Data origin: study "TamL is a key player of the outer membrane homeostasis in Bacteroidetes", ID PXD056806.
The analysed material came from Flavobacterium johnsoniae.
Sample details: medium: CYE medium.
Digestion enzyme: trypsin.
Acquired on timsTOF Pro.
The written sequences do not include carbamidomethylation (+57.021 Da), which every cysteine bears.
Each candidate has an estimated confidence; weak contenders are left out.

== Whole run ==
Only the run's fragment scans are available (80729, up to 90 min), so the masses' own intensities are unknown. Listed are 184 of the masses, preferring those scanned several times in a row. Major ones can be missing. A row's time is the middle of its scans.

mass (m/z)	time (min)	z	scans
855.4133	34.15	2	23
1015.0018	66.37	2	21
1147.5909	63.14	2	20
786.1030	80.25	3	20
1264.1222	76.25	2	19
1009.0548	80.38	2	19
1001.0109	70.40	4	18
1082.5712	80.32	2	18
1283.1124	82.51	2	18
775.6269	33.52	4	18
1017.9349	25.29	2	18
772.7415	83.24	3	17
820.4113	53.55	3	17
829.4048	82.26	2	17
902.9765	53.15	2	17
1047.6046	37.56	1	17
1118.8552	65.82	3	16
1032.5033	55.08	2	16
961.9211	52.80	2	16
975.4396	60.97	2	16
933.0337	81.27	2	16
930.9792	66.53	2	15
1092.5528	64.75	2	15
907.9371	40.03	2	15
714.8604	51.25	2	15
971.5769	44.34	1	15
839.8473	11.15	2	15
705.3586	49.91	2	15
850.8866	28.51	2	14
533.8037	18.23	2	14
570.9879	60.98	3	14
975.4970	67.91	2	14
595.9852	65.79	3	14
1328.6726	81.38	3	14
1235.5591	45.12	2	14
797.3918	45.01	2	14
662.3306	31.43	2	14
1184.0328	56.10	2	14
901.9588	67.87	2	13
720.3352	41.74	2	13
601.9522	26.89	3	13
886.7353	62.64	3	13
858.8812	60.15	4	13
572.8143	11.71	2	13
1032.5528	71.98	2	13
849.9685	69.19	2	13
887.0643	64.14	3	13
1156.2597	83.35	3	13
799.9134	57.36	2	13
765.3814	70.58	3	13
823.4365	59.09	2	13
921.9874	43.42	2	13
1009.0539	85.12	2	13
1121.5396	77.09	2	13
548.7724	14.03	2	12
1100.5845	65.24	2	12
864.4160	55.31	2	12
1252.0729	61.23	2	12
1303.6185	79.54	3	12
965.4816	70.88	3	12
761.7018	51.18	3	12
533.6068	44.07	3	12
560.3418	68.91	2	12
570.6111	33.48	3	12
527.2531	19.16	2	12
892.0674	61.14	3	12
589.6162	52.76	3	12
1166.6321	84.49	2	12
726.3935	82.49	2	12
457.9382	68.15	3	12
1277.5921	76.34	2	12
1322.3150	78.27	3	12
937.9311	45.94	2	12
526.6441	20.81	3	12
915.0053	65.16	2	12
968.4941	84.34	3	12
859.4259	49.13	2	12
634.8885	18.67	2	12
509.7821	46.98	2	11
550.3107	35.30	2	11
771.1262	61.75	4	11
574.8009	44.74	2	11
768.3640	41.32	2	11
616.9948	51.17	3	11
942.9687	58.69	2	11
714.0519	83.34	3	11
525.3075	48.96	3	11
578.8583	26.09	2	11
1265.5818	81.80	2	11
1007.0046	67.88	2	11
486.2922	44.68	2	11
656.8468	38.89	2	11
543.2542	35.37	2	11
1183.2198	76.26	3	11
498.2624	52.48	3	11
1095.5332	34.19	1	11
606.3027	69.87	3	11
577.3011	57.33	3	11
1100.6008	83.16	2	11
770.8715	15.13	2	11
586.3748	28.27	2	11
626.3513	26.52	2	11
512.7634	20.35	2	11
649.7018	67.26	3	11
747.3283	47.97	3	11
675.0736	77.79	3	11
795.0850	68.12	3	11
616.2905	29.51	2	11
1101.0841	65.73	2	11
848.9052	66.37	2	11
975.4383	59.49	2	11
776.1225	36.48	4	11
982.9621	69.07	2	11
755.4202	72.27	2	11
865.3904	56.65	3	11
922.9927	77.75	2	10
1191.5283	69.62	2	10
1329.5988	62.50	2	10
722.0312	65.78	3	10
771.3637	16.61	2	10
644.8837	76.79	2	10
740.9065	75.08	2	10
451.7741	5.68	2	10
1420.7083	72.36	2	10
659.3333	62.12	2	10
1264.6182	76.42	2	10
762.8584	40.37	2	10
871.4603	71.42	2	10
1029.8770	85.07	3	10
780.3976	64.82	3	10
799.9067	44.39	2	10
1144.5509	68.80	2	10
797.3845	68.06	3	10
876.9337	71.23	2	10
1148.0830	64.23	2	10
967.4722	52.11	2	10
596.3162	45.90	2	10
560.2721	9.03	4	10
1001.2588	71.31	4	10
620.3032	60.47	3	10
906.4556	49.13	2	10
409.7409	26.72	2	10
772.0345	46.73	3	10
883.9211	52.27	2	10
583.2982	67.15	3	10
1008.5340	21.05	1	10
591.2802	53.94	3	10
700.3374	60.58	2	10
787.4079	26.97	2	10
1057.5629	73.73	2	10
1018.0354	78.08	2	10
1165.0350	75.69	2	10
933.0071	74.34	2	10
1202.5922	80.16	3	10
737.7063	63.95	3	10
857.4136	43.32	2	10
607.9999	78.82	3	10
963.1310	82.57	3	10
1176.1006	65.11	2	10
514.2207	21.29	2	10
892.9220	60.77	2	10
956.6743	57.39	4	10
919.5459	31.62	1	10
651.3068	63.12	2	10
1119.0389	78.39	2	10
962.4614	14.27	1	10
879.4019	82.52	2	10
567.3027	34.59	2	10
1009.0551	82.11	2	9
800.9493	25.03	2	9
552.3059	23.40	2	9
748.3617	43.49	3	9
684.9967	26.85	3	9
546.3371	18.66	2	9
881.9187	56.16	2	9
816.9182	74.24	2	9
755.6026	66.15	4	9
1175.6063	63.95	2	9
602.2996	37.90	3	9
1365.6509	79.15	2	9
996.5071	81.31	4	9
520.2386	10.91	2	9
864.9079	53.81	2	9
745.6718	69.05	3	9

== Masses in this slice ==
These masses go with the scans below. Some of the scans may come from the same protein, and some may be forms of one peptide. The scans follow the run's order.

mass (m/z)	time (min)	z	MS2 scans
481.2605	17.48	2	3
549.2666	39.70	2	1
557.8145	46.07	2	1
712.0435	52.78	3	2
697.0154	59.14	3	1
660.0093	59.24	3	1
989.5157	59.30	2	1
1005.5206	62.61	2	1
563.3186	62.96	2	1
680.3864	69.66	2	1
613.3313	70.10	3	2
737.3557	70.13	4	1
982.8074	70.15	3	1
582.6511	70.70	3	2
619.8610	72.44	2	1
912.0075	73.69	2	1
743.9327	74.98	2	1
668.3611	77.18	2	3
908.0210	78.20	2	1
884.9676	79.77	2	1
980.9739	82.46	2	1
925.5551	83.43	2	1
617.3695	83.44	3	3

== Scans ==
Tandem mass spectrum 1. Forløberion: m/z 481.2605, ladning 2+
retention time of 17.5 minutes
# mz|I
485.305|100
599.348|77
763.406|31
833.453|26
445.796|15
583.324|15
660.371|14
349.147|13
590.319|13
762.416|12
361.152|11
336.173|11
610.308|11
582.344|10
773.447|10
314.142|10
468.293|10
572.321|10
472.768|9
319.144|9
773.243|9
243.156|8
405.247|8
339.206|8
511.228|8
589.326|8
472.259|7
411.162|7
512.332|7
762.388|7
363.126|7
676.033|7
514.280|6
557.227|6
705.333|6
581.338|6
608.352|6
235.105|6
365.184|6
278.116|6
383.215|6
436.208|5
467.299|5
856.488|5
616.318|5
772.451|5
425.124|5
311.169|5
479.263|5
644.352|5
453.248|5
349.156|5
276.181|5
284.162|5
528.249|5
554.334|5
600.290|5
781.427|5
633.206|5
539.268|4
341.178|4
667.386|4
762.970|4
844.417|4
Ion assignments:
  485.305 y_5
  243.156 y_5++
  599.348 y_6 +N
  762.416 y_7 +Y
  833.453 y_8 +A
  557.227 b_6-NH3
  472.259 precursor-H2O++
  311.169 int(NPV)
  349.147 int(AYN)
Call: GAAYNPVAAK
Confidence: 90%
Could also be: none
Source protein: Dienelactone hydrolase (SAMN05444388_102189, A0A1M5IP00)

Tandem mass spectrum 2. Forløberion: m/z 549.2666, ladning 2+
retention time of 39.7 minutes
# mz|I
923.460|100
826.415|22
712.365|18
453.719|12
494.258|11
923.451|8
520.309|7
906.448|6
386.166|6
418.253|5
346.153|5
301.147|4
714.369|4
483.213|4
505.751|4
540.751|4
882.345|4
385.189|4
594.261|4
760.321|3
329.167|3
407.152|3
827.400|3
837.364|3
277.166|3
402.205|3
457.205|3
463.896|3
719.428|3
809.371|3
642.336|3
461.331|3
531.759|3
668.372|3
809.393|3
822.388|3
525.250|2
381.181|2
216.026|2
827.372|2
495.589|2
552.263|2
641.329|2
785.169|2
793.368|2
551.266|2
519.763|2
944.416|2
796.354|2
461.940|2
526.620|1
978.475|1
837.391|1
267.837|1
Ion assignments:
  494.258 y_4
  641.329 y_5 +F
  712.365 y_6 +A
  826.415 y_7 +N
  923.460 y_8 +P
  505.751 y_9++ +S
  386.166 b_4
  457.205 b_5 +A
  822.388 b_8 +FFA
  809.393 y_7-NH3
  453.719 y_8-NH3++
  540.751 precursor-NH3++
Call: SSPNAFFAEK
Confidence: 99%
Could also be: none
Source protein: Peptide chain release factor 3 (prfC, A0A1M6S857)

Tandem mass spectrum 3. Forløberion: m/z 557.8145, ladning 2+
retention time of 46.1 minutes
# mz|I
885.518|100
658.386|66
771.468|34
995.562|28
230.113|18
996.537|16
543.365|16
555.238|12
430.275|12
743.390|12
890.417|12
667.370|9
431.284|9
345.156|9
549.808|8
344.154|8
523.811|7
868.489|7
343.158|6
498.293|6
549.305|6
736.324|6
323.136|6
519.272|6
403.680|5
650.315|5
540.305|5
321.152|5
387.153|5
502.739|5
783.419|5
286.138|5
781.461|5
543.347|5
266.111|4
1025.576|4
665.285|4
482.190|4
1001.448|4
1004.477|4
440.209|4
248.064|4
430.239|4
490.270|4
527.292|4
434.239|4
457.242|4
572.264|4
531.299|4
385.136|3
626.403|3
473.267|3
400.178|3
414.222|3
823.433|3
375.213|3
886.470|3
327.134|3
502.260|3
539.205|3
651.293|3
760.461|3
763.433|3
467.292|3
Ion assignments:
  430.275 y_4
  543.365 y_5 +L
  658.386 y_6 +D
  771.468 y_7 +I
  885.518 y_8 +N
  230.113 b_2 +TQ
  344.154 b_3 +N
  457.242 b_4 +I
  572.264 b_5 +D
  868.489 y_8-NH3
  995.562 y_9-H2O
  996.537 y_9-NH3
  327.134 b_3-NH3
  440.209 b_4-NH3
  555.238 b_5-NH3
  823.433 b_8-H2O
  549.305 precursor-NH3++
  286.138 int(DLG)
  343.158 int(NID)
  549.808 precursor-NH3++ iso1
Call: TQNIDLGVVR
Confidence: 99%
Could also be: none
Source protein: Outer membrane protein beta-barrel domain-containing protein (Fjoh_0241, A5FNE1)

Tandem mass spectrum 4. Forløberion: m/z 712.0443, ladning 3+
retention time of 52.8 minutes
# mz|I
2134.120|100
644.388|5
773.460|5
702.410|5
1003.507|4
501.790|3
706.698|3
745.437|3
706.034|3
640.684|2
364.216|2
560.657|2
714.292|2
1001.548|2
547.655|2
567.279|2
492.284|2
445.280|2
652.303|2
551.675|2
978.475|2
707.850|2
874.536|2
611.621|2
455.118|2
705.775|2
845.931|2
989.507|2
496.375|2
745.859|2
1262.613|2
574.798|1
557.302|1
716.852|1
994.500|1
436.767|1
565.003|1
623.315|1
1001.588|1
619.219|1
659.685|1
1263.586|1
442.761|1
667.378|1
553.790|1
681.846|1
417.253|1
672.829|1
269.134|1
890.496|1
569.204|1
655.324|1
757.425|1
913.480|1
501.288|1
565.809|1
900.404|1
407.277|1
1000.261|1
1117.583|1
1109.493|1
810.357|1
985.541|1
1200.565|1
Ion assignments:
  445.280 y_4
  702.410 y_6 +KE
  773.460 y_7 +A
  436.767 y_8++ +V
  1001.548 y_9 +E
  501.288 y_9++
  565.809 y_10++ +E
  623.315 y_11++ +D
  745.859 y_14++ +TGS
  989.507 y_18++
  417.253 b_3 +RIF
  644.388 b_5 +NL
  745.437 b_6 +T
  567.279 b_10++
  1262.613 b_11 +E
  716.852 b_13++ +VA
  994.500 b_18++
  557.302 y_5-NH3
  492.284 y_9-H2O++
  364.216 b_6-H2O++
  672.829 b_12-NH3++
  707.850 b_13-H2O++
  706.034 precursor-H2O+++
  2134.120 precursor
Call: RIFNLTGSDEEVAKEAINK
Confidence: 99%
Could also be: none
Source protein: NADP-dependent alcohol dehydrogenase (SAMN05444388_10952, A0A1M5RZC6)

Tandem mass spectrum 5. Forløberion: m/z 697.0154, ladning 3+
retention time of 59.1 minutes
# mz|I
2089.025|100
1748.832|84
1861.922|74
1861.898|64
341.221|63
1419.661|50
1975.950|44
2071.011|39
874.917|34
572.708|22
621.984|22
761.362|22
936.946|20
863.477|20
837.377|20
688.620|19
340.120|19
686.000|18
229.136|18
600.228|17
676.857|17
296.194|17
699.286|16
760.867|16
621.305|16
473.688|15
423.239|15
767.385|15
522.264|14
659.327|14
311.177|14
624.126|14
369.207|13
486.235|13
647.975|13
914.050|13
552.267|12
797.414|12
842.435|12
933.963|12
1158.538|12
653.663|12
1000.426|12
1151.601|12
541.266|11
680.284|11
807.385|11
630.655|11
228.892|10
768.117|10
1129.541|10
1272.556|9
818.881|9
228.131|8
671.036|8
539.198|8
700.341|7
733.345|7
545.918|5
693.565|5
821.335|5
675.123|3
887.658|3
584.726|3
Ion assignments:
  423.239 y_3 +TFR
  1000.426 y_8
  1419.661 y_12
  760.867 y_13++ +T
  1748.832 y_15 +LD
  874.917 y_15++
  1861.898 y_16 +I
  621.305 y_16+++
  1975.950 y_17 +N
  659.327 y_17+++
  228.131 b_2 +IN
  341.221 b_3 +I
  767.385 b_14-H2O++
  2089.025 precursor
Call: INILDTPGHKDFAEDTFR
Confidence: 90%
Could also be: none
Source protein: Peptide chain release factor 3 (prfC, A0A1M6S857)

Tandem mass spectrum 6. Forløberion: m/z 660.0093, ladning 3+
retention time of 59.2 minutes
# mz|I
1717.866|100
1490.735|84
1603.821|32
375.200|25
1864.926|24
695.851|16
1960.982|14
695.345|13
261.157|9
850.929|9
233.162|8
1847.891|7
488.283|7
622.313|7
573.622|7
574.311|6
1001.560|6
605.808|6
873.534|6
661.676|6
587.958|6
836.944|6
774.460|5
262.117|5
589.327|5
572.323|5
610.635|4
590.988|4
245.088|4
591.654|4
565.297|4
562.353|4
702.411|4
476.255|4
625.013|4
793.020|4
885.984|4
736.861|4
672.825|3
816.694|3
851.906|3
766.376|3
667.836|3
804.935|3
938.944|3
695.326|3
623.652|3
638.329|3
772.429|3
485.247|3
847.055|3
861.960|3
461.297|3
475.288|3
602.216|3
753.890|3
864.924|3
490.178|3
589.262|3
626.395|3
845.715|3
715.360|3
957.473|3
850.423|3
Relative to scan 4, this peptide measures about 156.10 Da lighter. The peaks in common include that scan's y_6 and y_9. Moved by the same mass: scan 4's b_5 to 488.283 (b_4 here), b_6 to 589.327 (b_5 here).
Ion assignments:
  574.311 y_5
  702.411 y_6 +K
  1001.560 y_9 +EVA
  695.345 y_13++
  1490.735 y_14 +T
  1603.821 y_15 +L
  1864.926 y_17 +FN
  622.313 y_17+++
  261.157 b_2 +IF
  375.200 b_3 +N
  488.283 b_4 +L
  589.327 b_5 +T
  1717.866 b_16
  736.861 y_14-H2O++
  1847.891 y_17-NH3
  850.423 b_16-H2O++
  850.929 b_16-NH3++
  233.162 a_2
  262.117 int(FN)
  695.851 y_13++ iso1
Call: IFNLTGSDEEVAKEAINK
Confidence: 99%
Could also be: none
Source protein: NADP-dependent alcohol dehydrogenase (SAMN05444388_10952, A0A1M5RZC6)

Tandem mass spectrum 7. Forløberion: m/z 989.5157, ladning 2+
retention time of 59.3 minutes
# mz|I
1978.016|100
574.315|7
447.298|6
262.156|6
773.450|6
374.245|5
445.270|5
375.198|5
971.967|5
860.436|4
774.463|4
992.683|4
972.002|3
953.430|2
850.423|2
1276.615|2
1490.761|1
The same neutral mass as scan 6, at another charge and at about the same time. Recurring here: that scan's b_3, y_5 and y_14.
Ion assignments:
  374.245 y_3 +INK
  445.270 y_4 +A
  574.315 y_5 +E
  773.450 y_7 +AK
  1490.761 y_14
  375.198 b_3 +IFN
  1276.615 b_12
  850.423 b_16-H2O++
  1978.016 precursor
Call: IFNLTGSDEEVAKEAINK
Confidence: 90%
Could also be: none
Source protein: NADP-dependent alcohol dehydrogenase (SAMN05444388_10952, A0A1M5RZC6)

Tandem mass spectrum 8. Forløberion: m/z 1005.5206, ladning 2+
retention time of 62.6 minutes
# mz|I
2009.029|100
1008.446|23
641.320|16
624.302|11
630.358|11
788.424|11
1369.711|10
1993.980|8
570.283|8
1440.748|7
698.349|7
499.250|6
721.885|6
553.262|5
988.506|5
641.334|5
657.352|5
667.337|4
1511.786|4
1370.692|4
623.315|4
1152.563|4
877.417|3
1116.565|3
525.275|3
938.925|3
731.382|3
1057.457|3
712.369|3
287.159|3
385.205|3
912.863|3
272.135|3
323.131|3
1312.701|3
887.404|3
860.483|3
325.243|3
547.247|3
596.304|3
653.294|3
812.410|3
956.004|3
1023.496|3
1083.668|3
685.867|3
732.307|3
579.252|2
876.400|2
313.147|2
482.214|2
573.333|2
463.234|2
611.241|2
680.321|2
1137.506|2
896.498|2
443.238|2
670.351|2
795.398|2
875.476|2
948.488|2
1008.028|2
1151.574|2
Ion assignments:
  573.333 y_5
  630.358 y_6 +G
  788.424 y_8 +GT
  988.506 y_10 +EA
  1116.565 y_11 +Q
  1312.701 y_13 +PV
  1369.711 y_14 +G
  1440.748 y_15 +A
  1511.786 y_16 +A
  948.488 y_20++
  499.250 b_5
  570.283 b_6 +A
  641.320 b_7 +A
  698.349 b_8 +G
  795.398 b_9 +P
  1151.574 b_12 +VQE
  712.369 y_15-NH3++
  553.262 b_6-NH3
  623.315 b_7-H2O
  624.302 b_7-NH3
  670.351 a_8
Call: NAAELAAGPVQEAGTGIGDIR
Confidence: 99%
Could also be: none
Source protein: TonB-linked outer membrane protein, SusC/RagA family (SAMN05444388_11719, A0A1M5VEM4)

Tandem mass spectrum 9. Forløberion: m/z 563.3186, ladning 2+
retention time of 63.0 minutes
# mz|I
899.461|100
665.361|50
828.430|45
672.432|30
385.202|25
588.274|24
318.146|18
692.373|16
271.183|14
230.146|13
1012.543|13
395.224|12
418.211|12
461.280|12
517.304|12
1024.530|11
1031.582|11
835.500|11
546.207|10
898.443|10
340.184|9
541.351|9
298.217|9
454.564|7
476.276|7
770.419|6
Ion assignments:
  665.361 y_7
  828.430 y_8 +Y
  899.461 y_9 +A
  1012.543 y_10 +L
  298.217 b_3 +LLA
  461.280 b_4 +Y
Call: LLAYGGGSIFK
Confidence: 90%
Could also be: none
Source protein: NADP-dependent alcohol dehydrogenase (SAMN05444388_10952, A0A1M5RZC6)

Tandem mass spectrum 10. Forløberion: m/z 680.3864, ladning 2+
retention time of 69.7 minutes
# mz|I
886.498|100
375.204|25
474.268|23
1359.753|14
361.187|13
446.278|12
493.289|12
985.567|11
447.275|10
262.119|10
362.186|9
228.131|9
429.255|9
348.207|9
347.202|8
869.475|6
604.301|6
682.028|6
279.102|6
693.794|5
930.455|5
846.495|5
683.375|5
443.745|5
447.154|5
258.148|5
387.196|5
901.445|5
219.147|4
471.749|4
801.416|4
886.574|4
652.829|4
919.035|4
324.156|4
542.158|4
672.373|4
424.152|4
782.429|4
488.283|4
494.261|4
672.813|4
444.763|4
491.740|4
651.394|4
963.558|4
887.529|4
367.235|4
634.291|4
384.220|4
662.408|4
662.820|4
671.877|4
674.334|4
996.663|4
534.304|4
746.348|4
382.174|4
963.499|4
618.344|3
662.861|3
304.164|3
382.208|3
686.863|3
Ion assignments:
  488.283 y_4
  886.498 y_8
  443.745 y_8++
  493.289 y_9++ +V
  228.131 b_3 +IGG
  375.204 b_4 +F
  474.268 b_5 +V
  672.373 b_7 +PT
  985.567 b_10 +SIL
  869.475 y_8-NH3
  446.278 a_5
  671.877 precursor-NH3++
  1359.753 precursor
  262.119 int(GGF)
  304.164 int(GFV)
  361.187 int(GGFV)
Call: IGGFVPTSILNNK
Confidence: 99%
Could also be: none
Source protein: Beta-ketoacyl-[acyl-carrier-protein] synthase III (fabH, A5FEX0)

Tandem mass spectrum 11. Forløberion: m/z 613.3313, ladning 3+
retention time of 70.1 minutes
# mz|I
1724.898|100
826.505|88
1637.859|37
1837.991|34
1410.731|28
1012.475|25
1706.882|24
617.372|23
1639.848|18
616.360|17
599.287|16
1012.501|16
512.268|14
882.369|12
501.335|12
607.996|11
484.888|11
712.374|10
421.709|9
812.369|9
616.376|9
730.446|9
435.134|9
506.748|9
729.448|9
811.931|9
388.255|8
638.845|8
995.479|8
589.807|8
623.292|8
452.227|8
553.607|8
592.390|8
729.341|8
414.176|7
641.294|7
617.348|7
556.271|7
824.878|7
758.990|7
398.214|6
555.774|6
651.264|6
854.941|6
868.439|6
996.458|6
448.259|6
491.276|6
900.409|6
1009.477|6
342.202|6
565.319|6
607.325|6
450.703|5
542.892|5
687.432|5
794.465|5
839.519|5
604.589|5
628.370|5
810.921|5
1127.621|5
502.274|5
Ion assignments:
  388.255 y_3 +LQK
  501.335 y_4 +I
  616.360 y_5 +D
  729.448 y_6 +I
  826.505 y_7 +P
  1410.731 y_12
  1637.859 y_15 +GAV
  1724.898 y_16 +S
  565.319 b_6
  712.374 b_7 +F
  1012.475 b_10 +EGN
  506.748 b_10++
  810.921 y_15-NH3++
  1706.882 y_16-H2O
  607.325 precursor-H2O+++
  342.202 int(IDI)
  414.176 int(HFE)
Call: ISGAVHFEGNPIDILQK
Confidence: 99%
Could also be: none
Source protein: NADP-dependent alcohol dehydrogenase (SAMN05444388_10952, A0A1M5RZC6)

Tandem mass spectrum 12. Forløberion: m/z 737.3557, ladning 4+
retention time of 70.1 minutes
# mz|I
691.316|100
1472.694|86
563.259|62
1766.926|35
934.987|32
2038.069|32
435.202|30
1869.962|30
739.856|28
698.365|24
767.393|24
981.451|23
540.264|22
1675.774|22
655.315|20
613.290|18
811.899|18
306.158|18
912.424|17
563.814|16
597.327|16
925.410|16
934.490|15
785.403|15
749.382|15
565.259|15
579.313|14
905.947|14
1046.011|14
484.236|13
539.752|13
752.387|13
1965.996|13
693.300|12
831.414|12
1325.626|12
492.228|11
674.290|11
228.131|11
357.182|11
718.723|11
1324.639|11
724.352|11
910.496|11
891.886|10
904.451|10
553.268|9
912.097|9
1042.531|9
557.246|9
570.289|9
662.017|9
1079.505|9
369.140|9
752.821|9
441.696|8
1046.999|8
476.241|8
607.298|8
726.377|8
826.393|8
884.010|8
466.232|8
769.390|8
Ion assignments:
  306.158 y_2 +MR
  435.202 y_3 +E
  563.259 y_4 +Q
  691.316 y_5 +Q
  925.410 y_7 +SF
  570.289 y_9++ +IT
  811.899 y_13++
  1965.996 y_16 +PFV
  912.097 y_23+++
  981.451 b_9
  539.752 b_10++ +P
  613.290 b_11++ +F
  1324.639 b_12 +V
  904.451 b_16++
  674.290 y_5-NH3
  831.414 b_15-NH3++
  1046.011 b_19-H2O++
  597.327 int(PKEEI)
  912.424 y_23+++ iso1
Call: VLICHGADDPFVPKEEITSFQQEMR
Confidence: 90%
Could also be: none
Source protein: Dienelactone hydrolase (SAMN05444388_102189, A0A1M5IP00)

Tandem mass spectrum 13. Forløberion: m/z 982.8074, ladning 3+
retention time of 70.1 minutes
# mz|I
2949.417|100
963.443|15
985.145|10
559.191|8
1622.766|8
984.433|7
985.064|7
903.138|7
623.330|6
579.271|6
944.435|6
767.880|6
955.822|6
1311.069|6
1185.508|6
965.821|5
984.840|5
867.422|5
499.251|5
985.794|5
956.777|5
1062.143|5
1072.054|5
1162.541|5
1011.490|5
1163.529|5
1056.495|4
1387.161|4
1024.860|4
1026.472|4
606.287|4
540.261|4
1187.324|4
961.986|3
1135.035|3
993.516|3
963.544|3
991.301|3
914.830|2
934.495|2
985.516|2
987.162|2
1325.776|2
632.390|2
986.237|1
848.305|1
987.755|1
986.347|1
Ion assignments:
  1026.472 y_8
  1622.766 y_13
  1162.541 y_20++
  1311.069 y_22++ +CH
  623.330 b_5
  1011.490 b_18++
  963.443 b_9-H2O
Call: VLICHGADDPFVPKEEITSFQQEMR
Confidence: 60%
Could also be: none
Source protein: Dienelactone hydrolase (SAMN05444388_102189, A0A1M5IP00), if the peptide is right

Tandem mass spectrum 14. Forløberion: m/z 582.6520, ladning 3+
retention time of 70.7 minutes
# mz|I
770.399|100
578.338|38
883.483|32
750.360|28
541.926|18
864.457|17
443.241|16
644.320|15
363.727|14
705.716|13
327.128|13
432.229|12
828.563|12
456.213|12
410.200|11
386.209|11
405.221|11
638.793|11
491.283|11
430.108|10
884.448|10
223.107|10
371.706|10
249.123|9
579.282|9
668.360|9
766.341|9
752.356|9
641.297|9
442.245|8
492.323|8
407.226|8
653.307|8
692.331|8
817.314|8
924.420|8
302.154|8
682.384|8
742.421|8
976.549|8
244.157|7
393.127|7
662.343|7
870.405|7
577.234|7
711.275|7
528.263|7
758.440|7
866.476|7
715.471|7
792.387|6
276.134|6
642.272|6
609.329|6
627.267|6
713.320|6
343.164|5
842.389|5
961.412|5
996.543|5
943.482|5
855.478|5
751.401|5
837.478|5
Ion assignments:
  407.226 y_3 +YPK
  750.360 y_6 +DEV
  432.229 y_7++ +I
  770.399 b_6
  883.483 b_7 +L
  442.245 b_7++
Call: LREELELIDEVYPK
Confidence: 90%
Could also be: none
Source protein: Peptide chain release factor 3 (prfC, A0A1M6S857)

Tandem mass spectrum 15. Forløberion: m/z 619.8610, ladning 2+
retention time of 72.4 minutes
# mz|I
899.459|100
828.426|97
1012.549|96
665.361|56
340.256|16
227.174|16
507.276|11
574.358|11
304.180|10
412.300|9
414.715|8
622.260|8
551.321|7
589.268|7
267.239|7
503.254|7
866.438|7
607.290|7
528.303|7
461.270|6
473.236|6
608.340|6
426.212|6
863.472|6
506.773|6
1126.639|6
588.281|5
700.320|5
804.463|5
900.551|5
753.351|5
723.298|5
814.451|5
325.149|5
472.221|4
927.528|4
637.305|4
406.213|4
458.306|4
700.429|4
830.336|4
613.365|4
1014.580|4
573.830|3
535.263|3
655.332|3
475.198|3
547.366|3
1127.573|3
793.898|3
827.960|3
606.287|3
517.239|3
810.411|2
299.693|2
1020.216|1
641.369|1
Relative to scan 9, the neutral mass is about 113.08 Da heavier. Recurring here: scan 9's y_7, y_8, y_9 and y_10. Moved by the same mass: that scan's b_4 to 574.358 (b_5 here).
Ion assignments:
  551.321 y_5
  608.340 y_6 +G
  665.361 y_7 +G
  828.426 y_8 +Y
  414.715 y_8++
  899.459 y_9 +A
  1012.549 y_10 +L
  506.773 y_10++
  227.174 b_2 +IL
  340.256 b_3 +L
  574.358 b_5 +AY
  810.411 y_8-H2O
  613.365 b_6-H2O
  814.451 b_9-H2O
  927.528 b_10-H2O
Call: ILLAYGGGSIFK
Confidence: 99%
Could also be: none
Source protein: NADP-dependent alcohol dehydrogenase (SAMN05444388_10952, A0A1M5RZC6)

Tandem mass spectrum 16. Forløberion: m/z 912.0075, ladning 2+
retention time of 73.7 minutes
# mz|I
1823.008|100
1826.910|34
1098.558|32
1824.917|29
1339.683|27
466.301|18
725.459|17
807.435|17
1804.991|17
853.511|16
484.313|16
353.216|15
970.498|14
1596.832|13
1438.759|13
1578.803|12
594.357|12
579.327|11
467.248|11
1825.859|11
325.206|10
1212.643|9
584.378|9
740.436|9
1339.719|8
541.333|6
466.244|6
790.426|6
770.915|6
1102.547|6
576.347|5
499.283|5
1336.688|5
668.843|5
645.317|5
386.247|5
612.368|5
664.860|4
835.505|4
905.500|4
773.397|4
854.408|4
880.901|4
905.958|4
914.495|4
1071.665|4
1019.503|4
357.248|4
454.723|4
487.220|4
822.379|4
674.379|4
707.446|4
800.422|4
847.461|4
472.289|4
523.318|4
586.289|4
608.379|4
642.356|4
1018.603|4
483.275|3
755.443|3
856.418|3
Ion assignments:
  466.244 y_3 +QYR
  579.327 y_4 +I
  807.435 y_6 +EV
  970.498 y_7 +Y
  1098.558 y_8 +Q
  1339.683 y_11 +GAL
  1438.759 y_12 +V
  1596.832 y_14 +GT
  484.313 b_5
  541.333 b_6 +G
  612.368 b_7 +A
  725.459 b_8 +L
  853.511 b_9 +Q
  1578.803 y_14-H2O
  466.301 b_5-H2O
  523.318 b_6-H2O
  594.357 b_7-H2O
  707.446 b_8-H2O
  835.505 b_9-H2O
  584.378 a_7
  1823.008 precursor
Call: IIGTVGALQYEVIQYR
Confidence: 99%
Could also be: none
Source protein: Peptide chain release factor 3 (prfC, A0A1M6S857)

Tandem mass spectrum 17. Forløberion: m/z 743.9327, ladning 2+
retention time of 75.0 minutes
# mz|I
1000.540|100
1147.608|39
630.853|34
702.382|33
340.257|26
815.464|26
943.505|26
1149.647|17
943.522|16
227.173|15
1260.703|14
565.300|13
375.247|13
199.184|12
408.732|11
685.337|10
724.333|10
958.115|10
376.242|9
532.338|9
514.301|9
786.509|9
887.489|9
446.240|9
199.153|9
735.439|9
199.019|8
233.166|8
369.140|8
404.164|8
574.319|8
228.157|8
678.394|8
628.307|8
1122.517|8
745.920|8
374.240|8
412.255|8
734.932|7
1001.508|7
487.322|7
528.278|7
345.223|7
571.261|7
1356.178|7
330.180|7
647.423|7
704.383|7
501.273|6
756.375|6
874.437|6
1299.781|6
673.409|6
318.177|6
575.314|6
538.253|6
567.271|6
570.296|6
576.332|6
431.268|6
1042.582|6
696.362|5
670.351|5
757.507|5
Ion assignments:
  374.240 y_4
  574.319 y_6 +EA
  702.382 y_7 +Q
  815.464 y_8 +I
  943.522 y_10 +GA
  1000.540 y_11 +G
  1147.608 y_12 +F
  1260.703 y_13 +L
  630.853 y_13++
  227.173 b_2 +LL
  340.257 b_3 +L
  487.322 b_4 +F
  1042.582 b_10
  565.300 y_12-H2O++
  678.394 y_14-H2O++
  199.184 a_2
  734.932 precursor-H2O++
  431.268 int(LLFG)
  735.439 precursor-H2O++ iso1
Call: LLLFGGAIQEAGAVK
Confidence: 99%
Could also be: none
Source protein: Peptide chain release factor 3 (prfC, A0A1M6S857)

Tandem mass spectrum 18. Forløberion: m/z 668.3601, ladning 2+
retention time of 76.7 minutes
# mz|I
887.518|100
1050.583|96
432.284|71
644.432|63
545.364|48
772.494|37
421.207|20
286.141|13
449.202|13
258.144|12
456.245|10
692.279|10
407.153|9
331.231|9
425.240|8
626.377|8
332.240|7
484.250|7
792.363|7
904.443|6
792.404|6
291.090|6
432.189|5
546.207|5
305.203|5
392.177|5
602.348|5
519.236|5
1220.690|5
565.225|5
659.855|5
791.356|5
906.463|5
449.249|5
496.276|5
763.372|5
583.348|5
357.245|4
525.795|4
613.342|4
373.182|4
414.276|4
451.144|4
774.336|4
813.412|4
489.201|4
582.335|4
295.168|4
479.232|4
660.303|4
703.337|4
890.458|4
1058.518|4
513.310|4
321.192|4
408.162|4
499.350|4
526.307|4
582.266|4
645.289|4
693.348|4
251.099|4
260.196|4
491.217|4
Ion assignments:
  260.196 y_2 +LK
  331.231 y_3 +A
  432.284 y_4 +T
  545.364 y_5 +I
  644.432 y_6 +V
  772.494 y_7 +Q
  887.518 y_8 +D
  1050.583 y_9 +Y
  525.795 y_9++
  582.335 y_10++ +I
  1220.690 y_11 +G
  286.141 b_3 +N(+0.98)GI
  449.202 b_4 +Y
  692.279 b_6 +DQ
  791.356 b_7 +V
  904.443 b_8 +I
  414.276 y_4-H2O
  774.336 b_7-NH3
  1058.518 b_10-H2O
  258.144 a_3
  421.207 a_4
  659.855 precursor-NH3++
  407.153 int(YDQ)
  456.245 int(DQVI)
Call: N(+0.98)GIYDQVITALK
Confidence: 99%
Could also be: none
Source protein: NADP-dependent alcohol dehydrogenase (SAMN05444388_10952, A0A1M5RZC6)

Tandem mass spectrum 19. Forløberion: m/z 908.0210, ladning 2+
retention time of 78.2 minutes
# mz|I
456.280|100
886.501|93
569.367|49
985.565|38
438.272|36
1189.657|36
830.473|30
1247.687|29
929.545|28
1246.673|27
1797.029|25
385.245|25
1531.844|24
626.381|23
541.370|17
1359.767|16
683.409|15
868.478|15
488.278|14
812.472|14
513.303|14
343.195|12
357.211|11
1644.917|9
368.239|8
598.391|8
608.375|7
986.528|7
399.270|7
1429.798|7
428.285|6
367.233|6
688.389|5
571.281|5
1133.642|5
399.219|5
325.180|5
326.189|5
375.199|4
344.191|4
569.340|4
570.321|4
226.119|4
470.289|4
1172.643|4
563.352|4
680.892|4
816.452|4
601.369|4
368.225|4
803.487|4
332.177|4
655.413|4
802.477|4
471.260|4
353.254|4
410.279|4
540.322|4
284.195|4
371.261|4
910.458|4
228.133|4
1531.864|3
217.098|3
Relative to scan 10, this peptide measures about 455.27 Da heavier. Recurring here: scan 10's y_4 and y_8. Shifted by that mass: scan 10's b_3 to 683.409 (b_8 here), b_4 to 830.473 (b_9 here), b_5 to 929.545 (b_10 here).
Ion assignments:
  375.199 y_3 +NNK
  488.278 y_4 +L
  601.369 y_5 +I
  688.389 y_6 +S
  886.501 y_8 +PT
  985.565 y_9 +V
  1189.657 y_11 +GF
  1246.673 y_12 +G
  1359.767 y_13 +I
  1531.844 y_15 +TA
  1644.917 y_16 +I
  284.195 b_3 +AVI
  385.245 b_4 +T
  456.280 b_5 +A
  569.367 b_6 +I
  626.381 b_7 +G
  683.409 b_8 +G
  830.473 b_9 +F
  929.545 b_10 +V
  471.260 y_4-NH3
  868.478 y_8-H2O
  1172.643 y_11-NH3
  367.233 b_4-H2O
  438.272 b_5-H2O
  608.375 b_7-H2O
  812.472 b_9-H2O
  428.285 a_5
  541.370 a_6
  598.391 a_7
  655.413 a_8
  802.477 a_9
  228.133 int(LN)
  343.195 int(TAIG)
Call: AVITAIGGFVPTSILNNK
Confidence: 99%
Could also be: none
Source protein: Beta-ketoacyl-[acyl-carrier-protein] synthase III (fabH, A5FEX0)

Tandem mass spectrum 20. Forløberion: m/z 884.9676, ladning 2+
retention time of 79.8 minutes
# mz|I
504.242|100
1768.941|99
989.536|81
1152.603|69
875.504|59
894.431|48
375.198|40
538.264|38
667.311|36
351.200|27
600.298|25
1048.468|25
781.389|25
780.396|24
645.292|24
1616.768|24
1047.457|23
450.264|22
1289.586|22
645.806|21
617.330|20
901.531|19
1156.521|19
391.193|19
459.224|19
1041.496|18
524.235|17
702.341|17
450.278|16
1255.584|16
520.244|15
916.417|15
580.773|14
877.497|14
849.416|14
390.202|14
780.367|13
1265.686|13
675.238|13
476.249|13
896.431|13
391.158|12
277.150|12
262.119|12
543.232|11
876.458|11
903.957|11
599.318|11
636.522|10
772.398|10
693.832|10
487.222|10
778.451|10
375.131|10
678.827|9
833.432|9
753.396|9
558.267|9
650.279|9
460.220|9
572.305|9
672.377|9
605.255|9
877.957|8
Ion assignments:
  351.200 y_3 +FGK
  450.278 y_4 +V
  778.451 y_7 +TNL
  875.504 y_8 +P
  989.536 y_9 +N
  1152.603 y_10 +Y
  1265.686 y_11 +L
  375.198 b_3 +LNF
  504.242 b_4 +E
  617.330 b_5 +L
  780.396 b_6 +Y
  894.431 b_7 +N
  487.222 b_4-NH3
  599.318 b_5-H2O
  600.298 b_5-NH3
  476.249 a_4
  876.458 precursor-NH3++
  262.119 int(NF)
  390.202 int(FEL)
  391.158 int(NFE)
Call: LNFELYNPTNLVFGK
Confidence: 99%
Could also be: none
Source protein: NADP-dependent alcohol dehydrogenase (SAMN05444388_10952, A0A1M5RZC6)

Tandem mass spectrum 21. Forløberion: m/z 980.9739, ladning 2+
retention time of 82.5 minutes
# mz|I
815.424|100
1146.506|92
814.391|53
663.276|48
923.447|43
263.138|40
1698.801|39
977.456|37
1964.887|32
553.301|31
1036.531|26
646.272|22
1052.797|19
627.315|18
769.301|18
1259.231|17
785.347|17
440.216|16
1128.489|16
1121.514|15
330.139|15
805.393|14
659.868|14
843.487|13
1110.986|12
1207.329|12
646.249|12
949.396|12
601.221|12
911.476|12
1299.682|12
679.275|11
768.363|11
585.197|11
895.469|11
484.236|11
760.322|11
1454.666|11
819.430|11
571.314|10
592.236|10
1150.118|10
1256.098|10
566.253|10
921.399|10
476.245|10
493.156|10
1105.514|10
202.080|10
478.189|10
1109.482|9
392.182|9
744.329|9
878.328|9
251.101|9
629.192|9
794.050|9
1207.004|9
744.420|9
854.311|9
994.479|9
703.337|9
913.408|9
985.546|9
Ion assignments:
  263.138 y_2 +PF
  815.424 y_7
  985.546 y_9 +GL
  330.139 b_3 +NTN
  592.236 b_5 +FD
  663.276 b_6 +A
  760.322 b_7 +P
  1146.506 b_11
  1698.801 b_16
  911.476 y_8-NH3
  646.249 b_6-NH3
  1128.489 b_11-H2O
  440.216 int(PIND)
  484.236 int(PSEGL)
  553.301 int(PINDL)
Call: NTNFDAPSEGLPINDLPF
Confidence: 90%
Could also be: none
Source protein: Single-stranded DNA-binding protein (SAMN05444388_101397, A0A1M5GG21)

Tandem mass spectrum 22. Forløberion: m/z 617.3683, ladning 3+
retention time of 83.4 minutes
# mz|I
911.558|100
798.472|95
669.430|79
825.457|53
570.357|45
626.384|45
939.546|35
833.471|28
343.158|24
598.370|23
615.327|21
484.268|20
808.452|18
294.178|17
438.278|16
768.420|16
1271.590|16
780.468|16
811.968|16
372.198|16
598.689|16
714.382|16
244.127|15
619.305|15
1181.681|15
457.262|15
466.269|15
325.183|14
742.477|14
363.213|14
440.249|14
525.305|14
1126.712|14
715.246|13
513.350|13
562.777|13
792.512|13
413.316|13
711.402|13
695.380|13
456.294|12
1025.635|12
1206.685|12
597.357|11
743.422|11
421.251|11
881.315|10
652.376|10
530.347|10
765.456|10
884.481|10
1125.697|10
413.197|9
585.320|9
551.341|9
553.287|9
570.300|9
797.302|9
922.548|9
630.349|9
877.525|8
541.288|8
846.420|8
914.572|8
Ion assignments:
  513.350 y_5
  570.357 y_6 +G
  669.430 y_7 +V
  798.472 y_8 +E
  911.558 y_9 +I
  1125.697 y_11 +TL
  484.268 b_5
  597.357 b_6 +L
  939.546 b_9 +QTL
  1181.681 b_11 +IE
  780.468 y_8-H2O
  466.269 b_5-H2O
  808.452 b_8-H2O
  457.262 int(TLIE)
Call: IAEGILQTLIEVGPGIVK
Confidence: 90%
Could also be: none
Source protein: NADP-dependent alcohol dehydrogenase (SAMN05444388_10952, A0A1M5RZC6)

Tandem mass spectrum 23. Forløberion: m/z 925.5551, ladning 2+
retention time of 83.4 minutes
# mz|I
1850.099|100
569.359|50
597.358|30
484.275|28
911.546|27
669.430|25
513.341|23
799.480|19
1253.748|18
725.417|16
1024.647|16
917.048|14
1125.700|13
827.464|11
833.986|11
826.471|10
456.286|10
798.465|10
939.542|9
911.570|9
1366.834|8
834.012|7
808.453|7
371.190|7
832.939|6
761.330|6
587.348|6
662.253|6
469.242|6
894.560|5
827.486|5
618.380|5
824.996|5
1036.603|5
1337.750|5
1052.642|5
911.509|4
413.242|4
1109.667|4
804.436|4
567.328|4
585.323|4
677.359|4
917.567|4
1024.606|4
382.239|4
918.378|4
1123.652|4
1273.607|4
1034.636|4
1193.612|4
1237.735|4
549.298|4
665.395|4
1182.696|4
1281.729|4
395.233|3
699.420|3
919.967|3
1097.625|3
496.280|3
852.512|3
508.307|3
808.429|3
Same neutral mass as scan 22, at another charge and at about the same time. Shared peaks include scan 22's b_5, b_6, b_9, y_5, y_7, y_8, y_9 and y_11.
Ion assignments:
  513.341 y_5
  669.430 y_7 +VG
  798.465 y_8 +E
  911.546 y_9 +I
  456.286 y_9++
  1024.647 y_10 +L
  1125.700 y_11 +T
  1253.748 y_12 +Q
  1366.834 y_13 +L
  371.190 b_4
  484.275 b_5 +I
  597.358 b_6 +L
  725.417 b_7 +Q
  826.471 b_8 +T
  939.542 b_9 +L
  1052.642 b_10 +I
  1337.750 b_13 +EVG
  618.380 y_12-H2O++
  808.453 b_8-H2O
  1034.636 b_10-H2O
  917.048 precursor-NH3++
  1850.099 precursor
  413.242 int(EGIL)
Call: IAEGILQTLIEVGPGIVK
Confidence: 99%
Could also be: none
Source protein: NADP-dependent alcohol dehydrogenase (SAMN05444388_10952, A0A1M5RZC6)

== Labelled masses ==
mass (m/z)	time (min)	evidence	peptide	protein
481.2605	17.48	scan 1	GAAYNPVAAK	Dienelactone hydrolase (A0A1M5IP00)
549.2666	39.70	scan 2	SSPNAFFAEK	prfC
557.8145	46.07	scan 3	TQNIDLGVVR	Outer membrane protein beta-barrel domain-containing protein (A5FNE1)
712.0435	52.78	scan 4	RIFNLTGSDEEVAKEAINK	NADP-dependent alcohol dehydrogenase (A0A1M5RZC6)
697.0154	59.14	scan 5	INILDTPGHKDFAEDTFR	prfC
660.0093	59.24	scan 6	IFNLTGSDEEVAKEAINK	NADP-dependent alcohol dehydrogenase (A0A1M5RZC6)
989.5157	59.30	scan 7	IFNLTGSDEEVAKEAINK	NADP-dependent alcohol dehydrogenase (A0A1M5RZC6)
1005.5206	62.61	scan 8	NAAELAAGPVQEAGTGIGDIR	TonB-linked outer membrane protein, SusC/RagA family (A0A1M5VEM4)
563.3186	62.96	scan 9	LLAYGGGSIFK	NADP-dependent alcohol dehydrogenase (A0A1M5RZC6)
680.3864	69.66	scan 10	IGGFVPTSILNNK	fabH
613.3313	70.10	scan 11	ISGAVHFEGNPIDILQK	NADP-dependent alcohol dehydrogenase (A0A1M5RZC6)
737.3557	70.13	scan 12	VLICHGADDPFVPKEEITSFQQEMR	Dienelactone hydrolase (A0A1M5IP00)
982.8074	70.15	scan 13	VLICHGADDPFVPKEEITSFQQEMR (uncertain)	Dienelactone hydrolase (A0A1M5IP00), if the peptide is right
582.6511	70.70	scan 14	LREELELIDEVYPK	prfC
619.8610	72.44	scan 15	ILLAYGGGSIFK	NADP-dependent alcohol dehydrogenase (A0A1M5RZC6)
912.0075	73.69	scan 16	IIGTVGALQYEVIQYR	prfC
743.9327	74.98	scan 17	LLLFGGAIQEAGAVK	prfC
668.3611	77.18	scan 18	N(+0.98)GIYDQVITALK	NADP-dependent alcohol dehydrogenase (A0A1M5RZC6)
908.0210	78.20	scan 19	AVITAIGGFVPTSILNNK	fabH
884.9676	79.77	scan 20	LNFELYNPTNLVFGK	NADP-dependent alcohol dehydrogenase (A0A1M5RZC6)
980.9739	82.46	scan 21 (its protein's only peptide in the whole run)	NTNFDAPSEGLPINDLPF	Single-stranded DNA-binding protein (A0A1M5GG21) (rests on one peptide)
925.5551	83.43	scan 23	IAEGILQTLIEVGPGIVK	NADP-dependent alcohol dehydrogenase (A0A1M5RZC6)
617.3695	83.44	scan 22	IAEGILQTLIEVGPGIVK	NADP-dependent alcohol dehydrogenase (A0A1M5RZC6)

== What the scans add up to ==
- Scans 1 and 12: 2 peptides of Dienelactone hydrolase (SAMN05444388_102189, A0A1M5IP00). These scans cover residues 178-202 and 232-241 of its 257 residues. Scan 13 may belong here too.
- Scans 2, 5, 14, 16 and 17: 5 peptides of Peptide chain release factor 3 (prfC, A0A1M6S857). These scans cover residues 30-44, 81-98, 225-238, 341-350 and 435-450 of its 530 residues.
- Scans 4, 6, 7, 9, 11, 15, 18, 20, 22 and 23: 8 peptides of NADP-dependent alcohol dehydrogenase (SAMN05444388_10952, A0A1M5RZC6). These scans cover residues 2-16, 32-55, 104-120, 214-231 and 308-326 of its 385 residues.
- Scans 10 and 19: 2 peptides of Beta-ketoacyl-[acyl-carrier-protein] synthase III (fabH, A5FEX0). These scans cover residues 3-20 of its 348 residues.